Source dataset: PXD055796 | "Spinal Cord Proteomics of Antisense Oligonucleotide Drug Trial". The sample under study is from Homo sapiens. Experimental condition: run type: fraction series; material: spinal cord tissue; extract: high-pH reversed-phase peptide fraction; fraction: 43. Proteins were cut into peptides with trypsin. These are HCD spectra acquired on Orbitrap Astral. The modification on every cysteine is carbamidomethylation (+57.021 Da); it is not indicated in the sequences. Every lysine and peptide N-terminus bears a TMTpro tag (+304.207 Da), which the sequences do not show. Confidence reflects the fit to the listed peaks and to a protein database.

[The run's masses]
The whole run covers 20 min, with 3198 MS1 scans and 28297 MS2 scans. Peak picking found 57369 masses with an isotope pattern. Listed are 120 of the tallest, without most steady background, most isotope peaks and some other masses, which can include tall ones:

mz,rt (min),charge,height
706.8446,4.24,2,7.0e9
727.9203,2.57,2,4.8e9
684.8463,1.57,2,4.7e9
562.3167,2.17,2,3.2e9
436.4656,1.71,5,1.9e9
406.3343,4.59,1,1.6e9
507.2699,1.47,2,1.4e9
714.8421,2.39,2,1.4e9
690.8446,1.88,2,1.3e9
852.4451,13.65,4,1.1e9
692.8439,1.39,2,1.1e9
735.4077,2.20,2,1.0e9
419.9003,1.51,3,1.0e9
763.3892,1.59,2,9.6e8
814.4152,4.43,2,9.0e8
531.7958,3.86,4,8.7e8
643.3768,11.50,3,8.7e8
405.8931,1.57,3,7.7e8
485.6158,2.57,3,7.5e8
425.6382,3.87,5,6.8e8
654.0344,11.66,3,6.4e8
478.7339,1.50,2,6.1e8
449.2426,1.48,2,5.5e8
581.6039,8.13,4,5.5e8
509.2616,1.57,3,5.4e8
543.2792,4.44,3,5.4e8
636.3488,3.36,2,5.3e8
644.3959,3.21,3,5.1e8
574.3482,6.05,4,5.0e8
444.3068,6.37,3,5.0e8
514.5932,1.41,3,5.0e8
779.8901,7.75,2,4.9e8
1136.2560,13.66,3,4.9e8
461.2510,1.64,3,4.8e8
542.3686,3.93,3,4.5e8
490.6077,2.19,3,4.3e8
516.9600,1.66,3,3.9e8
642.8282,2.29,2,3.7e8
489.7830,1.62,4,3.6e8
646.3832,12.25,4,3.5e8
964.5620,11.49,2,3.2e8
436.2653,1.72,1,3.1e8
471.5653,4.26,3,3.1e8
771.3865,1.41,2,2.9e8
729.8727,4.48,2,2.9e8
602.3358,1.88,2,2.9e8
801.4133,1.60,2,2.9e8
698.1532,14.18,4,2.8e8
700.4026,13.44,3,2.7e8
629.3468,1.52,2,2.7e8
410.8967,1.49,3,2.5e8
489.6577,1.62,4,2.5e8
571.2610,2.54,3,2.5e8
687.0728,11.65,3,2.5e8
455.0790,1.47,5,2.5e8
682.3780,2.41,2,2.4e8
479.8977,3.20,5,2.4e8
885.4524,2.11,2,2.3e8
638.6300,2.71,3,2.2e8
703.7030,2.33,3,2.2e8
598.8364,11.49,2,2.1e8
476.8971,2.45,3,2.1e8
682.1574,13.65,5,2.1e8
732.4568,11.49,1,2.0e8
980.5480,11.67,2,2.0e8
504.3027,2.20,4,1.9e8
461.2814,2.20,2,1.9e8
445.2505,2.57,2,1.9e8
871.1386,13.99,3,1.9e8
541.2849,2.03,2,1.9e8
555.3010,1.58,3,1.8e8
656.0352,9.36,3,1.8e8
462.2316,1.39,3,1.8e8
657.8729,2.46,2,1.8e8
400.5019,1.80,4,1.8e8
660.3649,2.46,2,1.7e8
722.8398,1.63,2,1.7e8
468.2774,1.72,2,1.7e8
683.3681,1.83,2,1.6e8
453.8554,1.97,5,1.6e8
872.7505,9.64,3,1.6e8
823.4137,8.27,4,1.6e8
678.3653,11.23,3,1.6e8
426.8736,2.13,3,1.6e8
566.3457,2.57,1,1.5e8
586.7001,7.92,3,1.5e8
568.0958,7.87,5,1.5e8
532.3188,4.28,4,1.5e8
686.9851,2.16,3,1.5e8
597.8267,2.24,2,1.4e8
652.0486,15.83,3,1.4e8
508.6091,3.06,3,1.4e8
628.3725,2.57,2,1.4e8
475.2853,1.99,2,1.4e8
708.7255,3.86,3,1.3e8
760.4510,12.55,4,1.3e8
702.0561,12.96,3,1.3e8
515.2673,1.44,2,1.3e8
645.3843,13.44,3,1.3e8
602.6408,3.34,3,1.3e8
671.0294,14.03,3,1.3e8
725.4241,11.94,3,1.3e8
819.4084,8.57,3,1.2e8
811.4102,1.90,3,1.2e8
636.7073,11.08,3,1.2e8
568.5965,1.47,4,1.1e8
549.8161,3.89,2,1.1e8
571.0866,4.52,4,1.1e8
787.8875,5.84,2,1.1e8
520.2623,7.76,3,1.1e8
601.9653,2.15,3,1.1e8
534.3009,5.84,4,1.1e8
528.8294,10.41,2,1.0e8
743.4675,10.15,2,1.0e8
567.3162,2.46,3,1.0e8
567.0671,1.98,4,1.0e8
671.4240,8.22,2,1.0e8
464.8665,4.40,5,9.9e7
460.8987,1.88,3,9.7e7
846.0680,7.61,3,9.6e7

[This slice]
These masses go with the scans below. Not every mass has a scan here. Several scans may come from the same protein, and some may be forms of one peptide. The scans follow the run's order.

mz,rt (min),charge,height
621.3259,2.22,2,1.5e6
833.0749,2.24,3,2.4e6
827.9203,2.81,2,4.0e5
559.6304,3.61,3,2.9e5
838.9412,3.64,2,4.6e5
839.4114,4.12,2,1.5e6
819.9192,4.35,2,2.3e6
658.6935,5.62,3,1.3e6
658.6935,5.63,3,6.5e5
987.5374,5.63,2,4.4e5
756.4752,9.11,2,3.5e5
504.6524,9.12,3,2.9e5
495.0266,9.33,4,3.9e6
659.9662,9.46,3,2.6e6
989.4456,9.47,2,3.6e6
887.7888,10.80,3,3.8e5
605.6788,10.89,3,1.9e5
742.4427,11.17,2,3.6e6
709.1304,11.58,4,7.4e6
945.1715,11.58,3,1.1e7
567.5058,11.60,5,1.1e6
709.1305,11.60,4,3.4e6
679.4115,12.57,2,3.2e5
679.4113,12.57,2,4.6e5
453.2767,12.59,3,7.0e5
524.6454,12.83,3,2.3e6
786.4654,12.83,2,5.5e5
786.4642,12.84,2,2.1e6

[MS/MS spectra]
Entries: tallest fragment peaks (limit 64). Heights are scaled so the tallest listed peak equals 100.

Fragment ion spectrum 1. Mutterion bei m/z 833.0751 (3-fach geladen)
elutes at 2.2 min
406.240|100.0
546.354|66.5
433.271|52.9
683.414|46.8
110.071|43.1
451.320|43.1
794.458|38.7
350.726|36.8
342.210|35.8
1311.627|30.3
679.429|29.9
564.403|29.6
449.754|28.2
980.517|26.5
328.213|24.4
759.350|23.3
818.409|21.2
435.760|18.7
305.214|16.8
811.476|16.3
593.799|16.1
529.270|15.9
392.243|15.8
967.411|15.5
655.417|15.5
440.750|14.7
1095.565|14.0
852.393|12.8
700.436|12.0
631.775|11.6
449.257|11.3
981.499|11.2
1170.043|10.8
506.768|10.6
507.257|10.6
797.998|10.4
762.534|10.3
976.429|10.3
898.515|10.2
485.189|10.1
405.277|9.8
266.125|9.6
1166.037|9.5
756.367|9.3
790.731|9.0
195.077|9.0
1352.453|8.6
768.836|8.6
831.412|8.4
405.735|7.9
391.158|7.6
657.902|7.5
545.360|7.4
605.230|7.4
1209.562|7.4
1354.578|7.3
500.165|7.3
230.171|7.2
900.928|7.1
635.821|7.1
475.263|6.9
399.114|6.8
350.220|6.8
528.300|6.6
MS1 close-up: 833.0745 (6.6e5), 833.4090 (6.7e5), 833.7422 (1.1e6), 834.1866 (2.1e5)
Assignments: 110.071 Imm-H; 266.125 internal HQ; 305.214 whole tag; 342.210 b3^2+; 405.277 a1; 406.240 b4^2+; 433.271 b1; 440.750 b5-H2O^2+; 449.754 b5^2+; 451.320 y1; 546.354 b2; 564.403 y2; 593.799 b7^2+; 635.821 b8-NH3^2+; 655.417 a3; 679.429 y3; 683.414 b3; 759.350 b10^2+; 794.458 y4; 811.476 b4; 852.393 b12^2+; 898.515 b5; 967.411 b14^2+; 976.429 y14^2+; 980.517 y6; 1311.627 y9
Leading candidate: QLHQSCQTDDGEDDLK (0.99)
Source protein: COP9 signalosome complex subunit 2 (COPS2, P61201)

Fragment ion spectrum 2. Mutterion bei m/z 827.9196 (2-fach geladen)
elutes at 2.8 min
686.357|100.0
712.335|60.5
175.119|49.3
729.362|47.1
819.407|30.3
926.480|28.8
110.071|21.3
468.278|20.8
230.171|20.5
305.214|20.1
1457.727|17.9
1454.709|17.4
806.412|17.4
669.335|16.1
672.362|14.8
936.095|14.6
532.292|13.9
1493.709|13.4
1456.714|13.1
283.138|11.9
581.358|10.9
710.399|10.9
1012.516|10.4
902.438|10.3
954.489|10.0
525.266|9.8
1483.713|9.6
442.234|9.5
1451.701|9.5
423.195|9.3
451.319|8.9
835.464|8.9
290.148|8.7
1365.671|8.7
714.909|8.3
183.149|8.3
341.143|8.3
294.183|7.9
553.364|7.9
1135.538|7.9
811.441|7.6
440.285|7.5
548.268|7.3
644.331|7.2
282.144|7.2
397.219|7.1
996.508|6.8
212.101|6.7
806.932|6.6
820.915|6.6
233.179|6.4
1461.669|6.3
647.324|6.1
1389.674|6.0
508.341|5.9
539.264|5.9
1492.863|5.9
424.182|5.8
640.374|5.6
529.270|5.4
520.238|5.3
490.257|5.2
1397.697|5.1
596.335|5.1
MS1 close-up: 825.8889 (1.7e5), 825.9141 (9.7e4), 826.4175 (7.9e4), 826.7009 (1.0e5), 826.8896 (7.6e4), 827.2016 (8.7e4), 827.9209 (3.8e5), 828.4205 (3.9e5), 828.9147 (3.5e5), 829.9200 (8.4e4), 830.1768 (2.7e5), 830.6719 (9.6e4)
Assignments: 175.119 y1; 283.138 internal PAN; 290.148 y2; 305.214 whole tag; 440.285 a1; 468.278 b1; 553.364 a2; 581.358 b2; 710.399 b3; 712.335 y6-NH3; 729.362 y6; 811.441 b4; 819.407 prec-NH3^2+; 926.480 b5; 1365.671 b9
Leading candidate: YIETDPANR[Deamidated]DR (0.90); alternatively YIETDPAN[Deamidated]RDR (0.05)
Source protein: Gelsolin (GSN, P06396)

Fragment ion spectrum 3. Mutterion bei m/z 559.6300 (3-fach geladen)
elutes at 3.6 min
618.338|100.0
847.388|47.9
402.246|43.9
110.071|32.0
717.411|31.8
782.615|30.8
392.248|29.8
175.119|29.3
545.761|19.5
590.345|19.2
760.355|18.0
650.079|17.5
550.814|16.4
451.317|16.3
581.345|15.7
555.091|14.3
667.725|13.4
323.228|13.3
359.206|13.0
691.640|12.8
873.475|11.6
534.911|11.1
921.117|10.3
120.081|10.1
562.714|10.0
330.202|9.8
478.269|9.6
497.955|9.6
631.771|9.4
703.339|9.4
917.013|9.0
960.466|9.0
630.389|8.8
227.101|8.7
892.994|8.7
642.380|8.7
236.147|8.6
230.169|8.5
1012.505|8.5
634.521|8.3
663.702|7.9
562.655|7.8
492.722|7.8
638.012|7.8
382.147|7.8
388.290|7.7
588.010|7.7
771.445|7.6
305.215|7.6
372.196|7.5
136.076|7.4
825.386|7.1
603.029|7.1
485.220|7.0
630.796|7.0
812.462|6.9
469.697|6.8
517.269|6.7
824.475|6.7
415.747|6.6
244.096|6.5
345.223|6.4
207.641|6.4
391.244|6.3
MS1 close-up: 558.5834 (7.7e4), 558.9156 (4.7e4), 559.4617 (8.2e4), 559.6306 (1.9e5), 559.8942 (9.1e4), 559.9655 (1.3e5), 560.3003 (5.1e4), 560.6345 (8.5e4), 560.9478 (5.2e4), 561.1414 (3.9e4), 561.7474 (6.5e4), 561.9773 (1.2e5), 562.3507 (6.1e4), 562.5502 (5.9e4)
Assignments: 175.119 y1; 305.215 whole tag; 345.223 y3; 392.248 b1; 402.246 y4; 517.269 y5; 590.345 a3; 618.338 b3; 703.339 y7; 717.411 b4; 760.355 y8; 847.388 y9; 960.466 y10
Leading candidate: SPEVLSGGEDGAVR (0.99)
Source protein: THO complex subunit 6 (THOC6, Q86W42)

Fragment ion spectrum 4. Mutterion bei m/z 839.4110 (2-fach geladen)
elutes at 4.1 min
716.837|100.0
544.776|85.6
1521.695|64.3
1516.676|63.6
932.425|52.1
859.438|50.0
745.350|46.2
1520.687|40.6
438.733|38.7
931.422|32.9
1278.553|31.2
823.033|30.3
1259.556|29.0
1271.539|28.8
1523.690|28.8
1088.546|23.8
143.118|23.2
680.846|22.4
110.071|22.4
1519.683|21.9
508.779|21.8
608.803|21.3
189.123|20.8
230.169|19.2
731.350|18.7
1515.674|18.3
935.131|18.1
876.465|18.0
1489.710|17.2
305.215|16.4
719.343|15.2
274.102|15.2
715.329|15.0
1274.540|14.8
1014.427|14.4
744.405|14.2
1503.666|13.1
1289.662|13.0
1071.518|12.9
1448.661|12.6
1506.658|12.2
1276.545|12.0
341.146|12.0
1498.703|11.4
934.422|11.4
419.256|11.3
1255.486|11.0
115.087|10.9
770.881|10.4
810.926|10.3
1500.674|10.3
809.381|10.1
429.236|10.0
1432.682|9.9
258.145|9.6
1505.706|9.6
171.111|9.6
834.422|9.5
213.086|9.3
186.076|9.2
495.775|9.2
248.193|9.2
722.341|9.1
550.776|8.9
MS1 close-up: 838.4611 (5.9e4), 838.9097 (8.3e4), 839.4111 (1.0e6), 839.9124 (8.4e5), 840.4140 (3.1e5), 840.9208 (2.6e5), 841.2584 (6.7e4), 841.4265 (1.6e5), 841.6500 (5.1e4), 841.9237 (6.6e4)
Assignments: 171.111 y2-H2O; 189.123 y2; 274.102 internal TDG; 305.215 whole tag; 341.146 internal PDQ; 419.256 b1; 544.776 b6^2+; 608.803 b7^2+; 716.837 b9^2+; 744.405 b3-NH3; 745.350 b10^2+; 859.438 b4-NH3; 876.465 b4; 1071.518 b6-NH3; 1088.546 b6; 1259.556 y11; 1432.682 b9; 1489.710 b10
Leading candidate: NWRDPDQTDGLG (0.99)
Source protein: Gelsolin (GSN, P06396)

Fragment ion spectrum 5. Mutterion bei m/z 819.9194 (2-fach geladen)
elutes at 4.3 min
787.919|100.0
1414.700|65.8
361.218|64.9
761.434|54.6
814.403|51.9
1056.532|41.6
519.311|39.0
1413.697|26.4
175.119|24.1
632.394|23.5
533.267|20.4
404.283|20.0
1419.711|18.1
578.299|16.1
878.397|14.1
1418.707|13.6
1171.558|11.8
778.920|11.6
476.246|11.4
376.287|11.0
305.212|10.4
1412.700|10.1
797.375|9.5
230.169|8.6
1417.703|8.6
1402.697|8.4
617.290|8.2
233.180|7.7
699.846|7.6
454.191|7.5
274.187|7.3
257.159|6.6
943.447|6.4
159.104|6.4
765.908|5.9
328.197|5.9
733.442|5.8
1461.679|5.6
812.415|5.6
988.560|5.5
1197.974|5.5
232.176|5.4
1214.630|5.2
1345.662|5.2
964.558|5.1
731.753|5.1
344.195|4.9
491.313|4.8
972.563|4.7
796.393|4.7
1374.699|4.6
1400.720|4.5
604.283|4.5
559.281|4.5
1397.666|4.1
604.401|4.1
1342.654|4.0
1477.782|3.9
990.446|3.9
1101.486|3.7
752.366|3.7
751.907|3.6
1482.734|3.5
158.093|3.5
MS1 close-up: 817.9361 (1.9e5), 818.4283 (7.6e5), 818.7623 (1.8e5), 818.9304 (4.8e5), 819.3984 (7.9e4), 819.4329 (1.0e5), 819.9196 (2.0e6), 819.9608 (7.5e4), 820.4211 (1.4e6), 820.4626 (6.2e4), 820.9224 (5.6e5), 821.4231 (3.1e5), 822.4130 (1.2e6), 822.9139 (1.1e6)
Assignments: 158.093 y1-NH3; 175.119 y1; 257.159 y2-NH3; 274.187 y2; 305.212 whole tag; 344.195 y3-NH3; 361.218 y3; 376.287 a1; 404.283 b1; 476.246 y4; 491.313 a2; 519.311 b2; 604.401 a3; 632.394 b3; 733.442 a4; 761.434 b4; 878.397 y8
Leading candidate: VDLEP[Oxidation]GTMDSVR (0.75); alternatively VDLEPGTM[Oxidation]DSVR (0.20)
Source protein: Tubulin beta-2B chain (TUBB2B, Q9BVA1) (or a close relative)

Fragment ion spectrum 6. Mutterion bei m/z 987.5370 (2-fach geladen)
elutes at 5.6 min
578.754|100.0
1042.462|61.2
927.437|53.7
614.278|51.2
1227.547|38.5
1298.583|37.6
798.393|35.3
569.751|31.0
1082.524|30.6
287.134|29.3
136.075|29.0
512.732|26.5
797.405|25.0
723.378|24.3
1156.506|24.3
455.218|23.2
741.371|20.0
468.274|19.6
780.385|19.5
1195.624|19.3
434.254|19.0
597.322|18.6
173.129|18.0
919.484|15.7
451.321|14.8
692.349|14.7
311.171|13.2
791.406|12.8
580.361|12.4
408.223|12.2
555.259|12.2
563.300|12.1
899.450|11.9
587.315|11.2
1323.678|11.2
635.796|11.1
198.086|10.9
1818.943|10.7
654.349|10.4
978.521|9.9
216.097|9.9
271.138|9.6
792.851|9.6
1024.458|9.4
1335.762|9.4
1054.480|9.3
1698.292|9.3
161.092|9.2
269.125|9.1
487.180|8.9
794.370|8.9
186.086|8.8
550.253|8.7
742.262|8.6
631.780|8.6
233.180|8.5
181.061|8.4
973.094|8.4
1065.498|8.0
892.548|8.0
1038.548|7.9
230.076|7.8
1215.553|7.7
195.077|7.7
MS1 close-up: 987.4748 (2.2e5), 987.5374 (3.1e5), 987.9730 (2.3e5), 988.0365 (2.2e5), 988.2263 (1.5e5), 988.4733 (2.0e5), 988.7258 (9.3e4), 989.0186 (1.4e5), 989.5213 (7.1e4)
Assignments: 136.075 Imm-Y; 434.254 b1; 451.321 y1; 563.300 b2; 580.361 y2; 692.349 b3; 791.406 b4; 892.548 y5; 919.484 b5; 978.521 prec-H2O^2+; 1065.498 b6-NH3; 1082.524 b6; 1195.624 b7; 1323.678 b8
Leading candidate: EEEVQYIQAEK (0.99)
Source protein: Antiviral innate immune response receptor RIG-I (RIGI, O95786)

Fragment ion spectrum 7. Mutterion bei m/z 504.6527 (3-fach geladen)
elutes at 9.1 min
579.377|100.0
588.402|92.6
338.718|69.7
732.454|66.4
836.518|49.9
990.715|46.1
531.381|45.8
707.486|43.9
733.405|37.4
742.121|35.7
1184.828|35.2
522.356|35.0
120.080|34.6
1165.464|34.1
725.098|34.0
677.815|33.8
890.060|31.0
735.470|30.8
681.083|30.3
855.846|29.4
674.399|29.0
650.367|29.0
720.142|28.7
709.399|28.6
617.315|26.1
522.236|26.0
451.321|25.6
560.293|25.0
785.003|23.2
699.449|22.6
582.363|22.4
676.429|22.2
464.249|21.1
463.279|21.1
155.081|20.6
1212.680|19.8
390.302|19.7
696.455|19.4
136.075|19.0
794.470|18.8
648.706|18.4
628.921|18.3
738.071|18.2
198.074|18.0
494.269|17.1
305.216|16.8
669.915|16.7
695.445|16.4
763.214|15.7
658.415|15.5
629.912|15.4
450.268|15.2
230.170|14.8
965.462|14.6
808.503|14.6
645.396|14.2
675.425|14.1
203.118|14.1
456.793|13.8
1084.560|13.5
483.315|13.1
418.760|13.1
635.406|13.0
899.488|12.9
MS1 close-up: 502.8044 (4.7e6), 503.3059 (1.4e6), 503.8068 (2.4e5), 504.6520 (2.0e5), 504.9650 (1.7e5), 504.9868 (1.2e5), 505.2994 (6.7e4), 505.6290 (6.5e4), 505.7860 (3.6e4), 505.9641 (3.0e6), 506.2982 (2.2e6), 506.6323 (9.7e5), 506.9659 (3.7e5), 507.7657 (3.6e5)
Assignments: 120.080 Imm-F; 305.216 whole tag; 338.718 y4^2+; 390.302 a1; 451.321 y1; 522.356 y2; 531.381 b2; 579.377 y3; 588.402 b3; 658.415 y4-H2O; 676.429 y4; 735.470 b4; 836.518 b5
Leading candidate: LIGFTPGAK (0.99)
Source protein: Transmembrane protein 94 (TMEM94, Q12767)

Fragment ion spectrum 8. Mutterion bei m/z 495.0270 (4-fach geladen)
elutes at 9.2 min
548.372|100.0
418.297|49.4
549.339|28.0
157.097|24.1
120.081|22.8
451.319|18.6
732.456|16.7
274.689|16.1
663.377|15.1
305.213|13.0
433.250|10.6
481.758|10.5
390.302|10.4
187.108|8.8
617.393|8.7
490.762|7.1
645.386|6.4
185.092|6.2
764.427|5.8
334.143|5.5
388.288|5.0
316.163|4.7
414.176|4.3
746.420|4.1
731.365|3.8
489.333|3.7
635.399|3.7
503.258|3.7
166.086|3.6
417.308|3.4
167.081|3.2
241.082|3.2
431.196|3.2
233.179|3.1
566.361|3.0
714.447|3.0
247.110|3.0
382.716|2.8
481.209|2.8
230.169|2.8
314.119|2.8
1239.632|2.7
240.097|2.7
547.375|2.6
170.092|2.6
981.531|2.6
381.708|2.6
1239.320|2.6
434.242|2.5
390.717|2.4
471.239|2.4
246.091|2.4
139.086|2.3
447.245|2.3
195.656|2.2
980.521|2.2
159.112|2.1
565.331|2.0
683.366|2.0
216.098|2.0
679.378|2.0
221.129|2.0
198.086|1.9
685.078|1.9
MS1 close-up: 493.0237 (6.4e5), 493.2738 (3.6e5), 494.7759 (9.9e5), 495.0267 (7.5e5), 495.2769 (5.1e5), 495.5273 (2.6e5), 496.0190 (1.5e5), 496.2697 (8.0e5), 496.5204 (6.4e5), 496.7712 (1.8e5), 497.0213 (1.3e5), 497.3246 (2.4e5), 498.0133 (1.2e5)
Assignments: 120.081 Imm-F; 157.097 internal PS-CO; 159.112 internal SV-CO; 167.081 internal PS-H2O; 185.092 internal PS; 187.108 internal SV; 198.086 internal NT-H2O; 216.098 internal NT; 246.091 internal MN; 247.110 internal VM[Oxidation]; 274.689 y2^2+; 305.213 whole tag; 334.143 internal SVM[Oxidation]; 390.302 a1; 418.297 b1; 431.196 internal SVM[Oxidation]P; 451.319 y1; 481.209 internal FSVM[Oxidation]; 548.372 y2; 549.339 b2; 617.393 y3-H2O; 635.399 y3; 663.377 b3; 714.447 y4-H2O; 732.456 y4; 746.420 b4-H2O; 764.427 b4; 980.521 b6-H2O; 981.531 b6-H2O isotope
Leading candidate: IMNTFSVM[Oxidation]PSPK as its M+1 isotope (0.99)
Source protein: Tubulin beta-2B chain (TUBB2B, Q9BVA1) (or a close relative)

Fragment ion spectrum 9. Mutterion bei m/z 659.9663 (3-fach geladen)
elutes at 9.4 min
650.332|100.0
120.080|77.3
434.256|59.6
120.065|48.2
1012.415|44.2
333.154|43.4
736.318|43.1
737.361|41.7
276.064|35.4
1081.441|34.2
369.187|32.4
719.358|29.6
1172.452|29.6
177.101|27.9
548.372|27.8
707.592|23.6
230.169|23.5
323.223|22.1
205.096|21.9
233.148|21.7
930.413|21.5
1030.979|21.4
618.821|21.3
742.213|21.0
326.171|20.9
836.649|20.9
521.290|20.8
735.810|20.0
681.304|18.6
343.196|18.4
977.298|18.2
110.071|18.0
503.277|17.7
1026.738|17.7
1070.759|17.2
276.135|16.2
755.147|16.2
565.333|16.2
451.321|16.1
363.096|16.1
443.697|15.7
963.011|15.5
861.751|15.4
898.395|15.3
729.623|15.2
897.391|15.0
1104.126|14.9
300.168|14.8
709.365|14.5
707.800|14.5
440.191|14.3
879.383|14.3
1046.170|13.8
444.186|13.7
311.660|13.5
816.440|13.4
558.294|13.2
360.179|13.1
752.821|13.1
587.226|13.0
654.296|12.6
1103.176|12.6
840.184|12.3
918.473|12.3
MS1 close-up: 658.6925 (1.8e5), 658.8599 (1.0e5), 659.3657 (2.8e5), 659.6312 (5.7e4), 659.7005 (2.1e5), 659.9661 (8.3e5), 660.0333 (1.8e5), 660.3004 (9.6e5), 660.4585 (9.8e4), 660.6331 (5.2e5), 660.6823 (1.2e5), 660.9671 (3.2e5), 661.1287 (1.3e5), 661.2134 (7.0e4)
Assignments: 120.065 y1; 120.080 Imm-F; 233.148 y2; 333.154 internal QGF; 343.196 y3-H2O; 363.096 internal SCD; 434.256 b1; 503.277 b2-H2O; 521.290 b2; 650.332 b3; 654.296 prec-NH3^3+; 709.365 a4; 719.358 b4-H2O; 737.361 b4; 879.383 b5-H2O; 897.391 b5; 898.395 b5 isotope; 1012.415 b6; 1172.452 b7
Leading candidate: ESESCDCLQGFQLT (0.99)
Source protein: Tubulin beta-2B chain (TUBB2B, Q9BVA1) (or a close relative)

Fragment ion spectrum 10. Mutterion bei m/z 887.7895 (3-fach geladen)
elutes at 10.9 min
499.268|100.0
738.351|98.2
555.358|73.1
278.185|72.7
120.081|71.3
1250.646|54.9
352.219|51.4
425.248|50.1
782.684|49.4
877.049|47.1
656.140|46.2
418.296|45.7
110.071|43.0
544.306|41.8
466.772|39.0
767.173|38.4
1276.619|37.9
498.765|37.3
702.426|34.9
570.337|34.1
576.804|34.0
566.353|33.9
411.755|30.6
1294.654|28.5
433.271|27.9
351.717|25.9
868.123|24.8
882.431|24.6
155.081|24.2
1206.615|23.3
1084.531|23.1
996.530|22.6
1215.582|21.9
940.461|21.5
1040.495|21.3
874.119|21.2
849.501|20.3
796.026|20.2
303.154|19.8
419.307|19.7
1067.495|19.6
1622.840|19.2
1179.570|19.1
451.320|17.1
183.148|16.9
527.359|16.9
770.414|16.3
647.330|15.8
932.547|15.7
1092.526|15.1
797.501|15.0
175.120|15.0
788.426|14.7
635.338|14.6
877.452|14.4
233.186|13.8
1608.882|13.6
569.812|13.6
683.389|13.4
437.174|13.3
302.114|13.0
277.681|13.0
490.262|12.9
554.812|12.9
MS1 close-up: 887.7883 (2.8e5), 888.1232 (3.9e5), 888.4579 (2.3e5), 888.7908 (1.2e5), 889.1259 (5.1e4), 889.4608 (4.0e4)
Assignments: 110.071 Imm-H; 120.081 Imm-F; 175.120 y1; 278.185 b2^2+; 351.717 b3^2+; 418.296 b1; 425.248 b4^2+; 498.765 b5^2+; 527.359 a2; 555.358 b2; 647.330 y11^2+; 702.426 b3; 849.501 b4; 996.530 b5; 1179.570 y10-NH3; 1276.619 y11-NH3
Leading candidate: LHFFM[Oxidation]PGFAPLTSRGSQ[Deamidated]QYR (0.15); alternatively LHFFM[Oxidation]PGFAPLTSRGSQQ[Deamidated]YR (0.15)
Source protein: Tubulin beta-2B chain (TUBB2B, Q9BVA1) (or a close relative), if the peptide is right

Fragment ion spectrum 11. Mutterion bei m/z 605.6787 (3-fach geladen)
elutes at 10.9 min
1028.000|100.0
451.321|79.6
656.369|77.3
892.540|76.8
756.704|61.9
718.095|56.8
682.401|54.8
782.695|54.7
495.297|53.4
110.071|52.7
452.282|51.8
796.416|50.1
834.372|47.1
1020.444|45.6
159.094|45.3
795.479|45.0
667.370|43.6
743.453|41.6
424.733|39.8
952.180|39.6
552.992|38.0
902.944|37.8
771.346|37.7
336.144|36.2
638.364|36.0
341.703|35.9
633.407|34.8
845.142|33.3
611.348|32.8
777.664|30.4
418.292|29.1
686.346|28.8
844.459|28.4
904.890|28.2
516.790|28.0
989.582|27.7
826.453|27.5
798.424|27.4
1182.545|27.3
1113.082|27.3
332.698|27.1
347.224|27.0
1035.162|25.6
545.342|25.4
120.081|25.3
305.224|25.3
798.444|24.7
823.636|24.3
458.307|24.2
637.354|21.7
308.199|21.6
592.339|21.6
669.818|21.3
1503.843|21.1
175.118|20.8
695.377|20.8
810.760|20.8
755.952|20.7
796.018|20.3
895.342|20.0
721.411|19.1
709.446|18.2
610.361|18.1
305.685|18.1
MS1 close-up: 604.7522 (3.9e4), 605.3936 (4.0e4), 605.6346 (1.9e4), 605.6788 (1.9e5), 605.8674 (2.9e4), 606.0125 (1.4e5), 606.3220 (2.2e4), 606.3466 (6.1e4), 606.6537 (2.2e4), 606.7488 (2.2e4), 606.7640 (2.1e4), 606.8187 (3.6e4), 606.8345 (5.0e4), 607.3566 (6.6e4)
Assignments: 110.071 Imm-H; 120.081 Imm-F; 159.094 Imm-W; 175.118 y1; 308.199 internal PPL; 332.698 y6-H2O^2+; 341.703 y6^2+; 452.282 b1; 458.307 y4; 495.297 y9^2+; 545.342 y5; 610.361 a2; 638.364 b2; 682.401 y6; 721.411 b3-H2O; 795.479 y7; 798.444 a4; 826.453 b4; 892.540 y8; 989.582 y9
Leading candidate: FWTSPPLHSLGLR (0.99)
Source protein: Stabilin-1 (STAB1, Q9NY15)

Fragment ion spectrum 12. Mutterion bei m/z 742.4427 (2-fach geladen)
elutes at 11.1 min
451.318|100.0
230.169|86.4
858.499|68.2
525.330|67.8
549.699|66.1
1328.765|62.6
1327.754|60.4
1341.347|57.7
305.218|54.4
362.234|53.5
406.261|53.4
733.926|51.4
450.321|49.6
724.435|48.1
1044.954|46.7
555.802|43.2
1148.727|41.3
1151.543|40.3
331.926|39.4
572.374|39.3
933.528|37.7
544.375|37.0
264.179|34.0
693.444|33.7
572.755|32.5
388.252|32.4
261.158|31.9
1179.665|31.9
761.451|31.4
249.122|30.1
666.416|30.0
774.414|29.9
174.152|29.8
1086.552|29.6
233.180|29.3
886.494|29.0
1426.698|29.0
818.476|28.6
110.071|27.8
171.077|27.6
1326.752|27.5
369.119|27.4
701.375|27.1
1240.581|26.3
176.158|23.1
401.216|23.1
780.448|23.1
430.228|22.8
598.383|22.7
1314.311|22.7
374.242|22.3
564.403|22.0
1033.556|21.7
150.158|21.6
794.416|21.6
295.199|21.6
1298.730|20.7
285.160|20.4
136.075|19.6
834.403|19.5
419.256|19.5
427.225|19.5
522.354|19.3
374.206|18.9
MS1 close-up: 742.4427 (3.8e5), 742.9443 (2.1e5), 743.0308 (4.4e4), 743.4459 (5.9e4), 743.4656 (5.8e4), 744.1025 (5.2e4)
Assignments: 136.075 Imm-Y; 406.261 b1; 451.318 y1; 525.330 a2; 598.383 y2; 666.416 b3; 733.926 prec-NH3^2+; 761.451 y3; 818.476 y4; 858.499 a5; 886.494 b5; 1033.556 b6
Leading candidate: TFLGYFK (0.95)
Source protein: Gelsolin (GSN, P06396)

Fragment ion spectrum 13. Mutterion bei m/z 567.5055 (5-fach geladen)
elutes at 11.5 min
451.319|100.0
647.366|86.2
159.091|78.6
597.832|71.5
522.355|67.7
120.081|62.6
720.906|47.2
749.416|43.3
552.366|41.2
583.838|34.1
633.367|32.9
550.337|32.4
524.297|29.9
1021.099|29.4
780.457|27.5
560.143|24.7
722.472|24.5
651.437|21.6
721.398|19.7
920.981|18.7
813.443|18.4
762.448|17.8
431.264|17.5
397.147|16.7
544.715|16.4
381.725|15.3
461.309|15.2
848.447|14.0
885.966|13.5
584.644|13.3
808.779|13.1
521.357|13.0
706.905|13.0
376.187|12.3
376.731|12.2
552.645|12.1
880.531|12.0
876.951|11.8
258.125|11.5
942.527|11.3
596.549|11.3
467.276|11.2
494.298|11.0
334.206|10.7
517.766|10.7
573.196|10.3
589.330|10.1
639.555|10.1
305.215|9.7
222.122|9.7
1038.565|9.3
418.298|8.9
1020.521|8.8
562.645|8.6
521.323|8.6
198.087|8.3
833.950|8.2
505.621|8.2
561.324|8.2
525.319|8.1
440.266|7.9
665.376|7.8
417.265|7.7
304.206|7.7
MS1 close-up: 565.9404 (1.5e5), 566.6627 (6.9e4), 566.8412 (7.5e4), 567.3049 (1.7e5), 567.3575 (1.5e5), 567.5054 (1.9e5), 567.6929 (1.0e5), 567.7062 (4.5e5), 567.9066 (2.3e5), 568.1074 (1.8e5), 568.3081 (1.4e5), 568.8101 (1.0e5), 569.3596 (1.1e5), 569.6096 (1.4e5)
Assignments: 120.081 Imm-F; 159.091 Imm-W; 258.125 internal WA; 305.215 whole tag; 418.298 b1; 451.319 y1; 467.276 b5^2+; 522.355 y2; 524.297 b6^2+; 597.832 b7^2+; 647.366 b8^2+; 720.906 b9^2+; 749.416 b10^2+; 813.443 b11^2+; 848.447 b12-NH3^2+; 876.951 b13-NH3^2+; 920.981 b14^2+
Leading candidate: IFRPDNFVFGQSGAGNNWAK (0.99)
Source protein: Tubulin beta-2B chain (TUBB2B, Q9BVA1) (or a close relative)

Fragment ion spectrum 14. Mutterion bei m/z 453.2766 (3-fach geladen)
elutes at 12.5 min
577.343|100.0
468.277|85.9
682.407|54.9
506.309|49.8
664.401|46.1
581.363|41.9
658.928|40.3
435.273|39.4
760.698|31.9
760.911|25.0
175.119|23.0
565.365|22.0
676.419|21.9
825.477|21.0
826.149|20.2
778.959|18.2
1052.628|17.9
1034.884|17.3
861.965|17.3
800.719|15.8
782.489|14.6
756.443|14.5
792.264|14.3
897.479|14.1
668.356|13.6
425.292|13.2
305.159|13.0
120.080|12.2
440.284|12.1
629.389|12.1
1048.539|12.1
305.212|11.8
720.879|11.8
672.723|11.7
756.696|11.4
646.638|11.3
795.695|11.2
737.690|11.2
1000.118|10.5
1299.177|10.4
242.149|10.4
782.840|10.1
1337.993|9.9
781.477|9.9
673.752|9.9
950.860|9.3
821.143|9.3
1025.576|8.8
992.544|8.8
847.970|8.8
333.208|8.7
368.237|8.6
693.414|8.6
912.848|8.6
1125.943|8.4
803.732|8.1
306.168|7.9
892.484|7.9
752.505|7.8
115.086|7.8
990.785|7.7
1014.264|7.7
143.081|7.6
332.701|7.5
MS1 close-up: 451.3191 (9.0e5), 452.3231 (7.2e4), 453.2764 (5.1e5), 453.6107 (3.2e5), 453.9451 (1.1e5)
Assignments: 115.086 internal AA-CO; 120.080 Imm-F; 143.081 internal AA; 175.119 y1; 242.149 internal VAA; 305.159 y2-NH3; 305.212 whole tag; 435.273 y3; 440.284 a1; 468.277 b1; 506.309 y4; 577.343 y5; 581.363 b2; 664.401 b3-H2O; 676.419 y6; 682.407 b3; 781.477 b4
Leading candidate: YLTVAAIFR (0.99)
Source protein: Tubulin beta-2B chain (TUBB2B, Q9BVA1) (or a close relative)

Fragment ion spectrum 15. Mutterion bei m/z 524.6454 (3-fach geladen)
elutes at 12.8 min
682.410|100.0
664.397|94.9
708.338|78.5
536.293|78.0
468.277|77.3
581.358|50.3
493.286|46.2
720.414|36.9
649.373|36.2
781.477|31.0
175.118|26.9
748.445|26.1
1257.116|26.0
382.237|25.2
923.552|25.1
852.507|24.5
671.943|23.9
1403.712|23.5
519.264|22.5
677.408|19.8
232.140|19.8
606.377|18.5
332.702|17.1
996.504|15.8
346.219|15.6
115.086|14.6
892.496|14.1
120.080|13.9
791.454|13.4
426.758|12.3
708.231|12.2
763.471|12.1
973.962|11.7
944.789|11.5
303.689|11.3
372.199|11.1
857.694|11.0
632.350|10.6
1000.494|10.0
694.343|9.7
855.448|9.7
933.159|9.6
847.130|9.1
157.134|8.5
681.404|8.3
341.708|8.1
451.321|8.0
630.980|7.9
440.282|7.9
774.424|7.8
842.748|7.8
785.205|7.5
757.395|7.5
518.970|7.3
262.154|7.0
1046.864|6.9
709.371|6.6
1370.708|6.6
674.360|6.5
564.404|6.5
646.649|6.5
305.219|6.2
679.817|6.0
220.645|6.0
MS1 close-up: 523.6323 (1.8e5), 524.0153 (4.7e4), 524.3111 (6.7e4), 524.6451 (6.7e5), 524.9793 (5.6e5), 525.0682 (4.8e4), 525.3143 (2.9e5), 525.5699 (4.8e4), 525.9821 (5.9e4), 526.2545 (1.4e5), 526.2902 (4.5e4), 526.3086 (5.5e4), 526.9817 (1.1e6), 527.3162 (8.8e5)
Relative to scan 14, this peptide measures about 214.11 Da heavier. The peaks in common include that scan's b1, b2, b3, b4 and y1. Shifted by that mass: that scan's y3 to 649.373 (y5 here), y4 to 720.414 (y6 here), y5 to 791.454 (y7 here).
Assignments: 120.080 Imm-F; 175.118 y1; 232.140 y2; 372.199 y3-NH3; 440.282 a1; 468.277 b1; 518.970 prec-NH3^3+; 519.264 y4-NH3; 536.293 y4; 581.358 b2; 632.350 y5-NH3; 649.373 y5; 664.397 b3-H2O; 682.410 b3; 720.414 y6; 763.471 b4-H2O; 774.424 y7-NH3; 781.477 b4; 791.454 y7; 852.507 b5; 923.552 b6
Leading candidate: YLTVAAIFR[Deamidated]GR (0.90)
Source protein: Tubulin beta-2B chain (TUBB2B, Q9BVA1) (or a close relative)

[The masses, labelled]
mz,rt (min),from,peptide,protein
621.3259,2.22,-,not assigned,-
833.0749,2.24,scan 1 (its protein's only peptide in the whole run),QLHQSCQTDDGEDDLK,COPS2 (rests on one peptide)
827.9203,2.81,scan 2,YIETDPANR[Deamidated]DR (site uncertain),GSN
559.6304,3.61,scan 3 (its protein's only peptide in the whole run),SPEVLSGGEDGAVR,THOC6 (rests on one peptide)
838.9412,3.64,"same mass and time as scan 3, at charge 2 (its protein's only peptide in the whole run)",SPEVLSGGEDGAVR,THOC6 (rests on one peptide)
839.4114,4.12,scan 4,NWRDPDQTDGLG,GSN
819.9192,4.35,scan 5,VDLEP[Oxidation]GTMDSVR (site uncertain),TUBB2B (or a close relative)
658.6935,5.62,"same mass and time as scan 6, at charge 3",EEEVQYIQAEK,RIGI
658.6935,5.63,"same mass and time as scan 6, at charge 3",EEEVQYIQAEK,RIGI
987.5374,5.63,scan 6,EEEVQYIQAEK,RIGI
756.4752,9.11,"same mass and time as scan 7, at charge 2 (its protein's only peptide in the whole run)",LIGFTPGAK,TMEM94 (rests on one peptide)
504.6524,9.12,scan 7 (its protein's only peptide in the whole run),LIGFTPGAK,TMEM94 (rests on one peptide)
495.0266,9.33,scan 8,IMNTFSVM[Oxidation]PSPK as its M+1 isotope,TUBB2B (or a close relative)
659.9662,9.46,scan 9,ESESCDCLQGFQLT,TUBB2B (or a close relative)
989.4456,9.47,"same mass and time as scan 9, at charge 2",ESESCDCLQGFQLT,TUBB2B (or a close relative)
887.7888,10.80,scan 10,LHFFM[Oxidation]PGFAPLTSRGSQ[Deamidated]QYR (only a guess),"TUBB2B (or a close relative), if the peptide is right"
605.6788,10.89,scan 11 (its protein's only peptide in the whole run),FWTSPPLHSLGLR,STAB1 (rests on one peptide)
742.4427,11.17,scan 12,TFLGYFK,GSN
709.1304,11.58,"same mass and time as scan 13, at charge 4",IFRPDNFVFGQSGAGNNWAK,TUBB2B (or a close relative)
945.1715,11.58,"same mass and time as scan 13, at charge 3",IFRPDNFVFGQSGAGNNWAK,TUBB2B (or a close relative)
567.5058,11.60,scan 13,IFRPDNFVFGQSGAGNNWAK,TUBB2B (or a close relative)
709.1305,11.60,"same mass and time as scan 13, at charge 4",IFRPDNFVFGQSGAGNNWAK,TUBB2B (or a close relative)
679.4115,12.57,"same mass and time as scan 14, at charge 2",YLTVAAIFR,TUBB2B (or a close relative)
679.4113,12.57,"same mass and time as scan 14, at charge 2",YLTVAAIFR,TUBB2B (or a close relative)
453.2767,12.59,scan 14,YLTVAAIFR,TUBB2B (or a close relative)
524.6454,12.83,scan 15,YLTVAAIFR[Deamidated]GR,TUBB2B (or a close relative)
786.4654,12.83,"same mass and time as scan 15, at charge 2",YLTVAAIFR[Deamidated]GR,TUBB2B (or a close relative)
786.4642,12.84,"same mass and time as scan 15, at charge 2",YLTVAAIFR[Deamidated]GR,TUBB2B (or a close relative)

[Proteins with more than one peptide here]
- Scans 2, 4 and 12: 3 peptides of Gelsolin (GSN, P06396). These scans cover residues 156-162, 395-406 and 730-740 of its 782 residues.
- Scans 5, 8, 9, 13, 14 and 15: 6 peptides of Tubulin beta-2B chain (TUBB2B, Q9BVA1). These scans cover residues 66-77, 84-103, 123-136, 163-174 and 310-320 of its 445 residues. Each could also come from a close relative. Scan 10 may belong here too.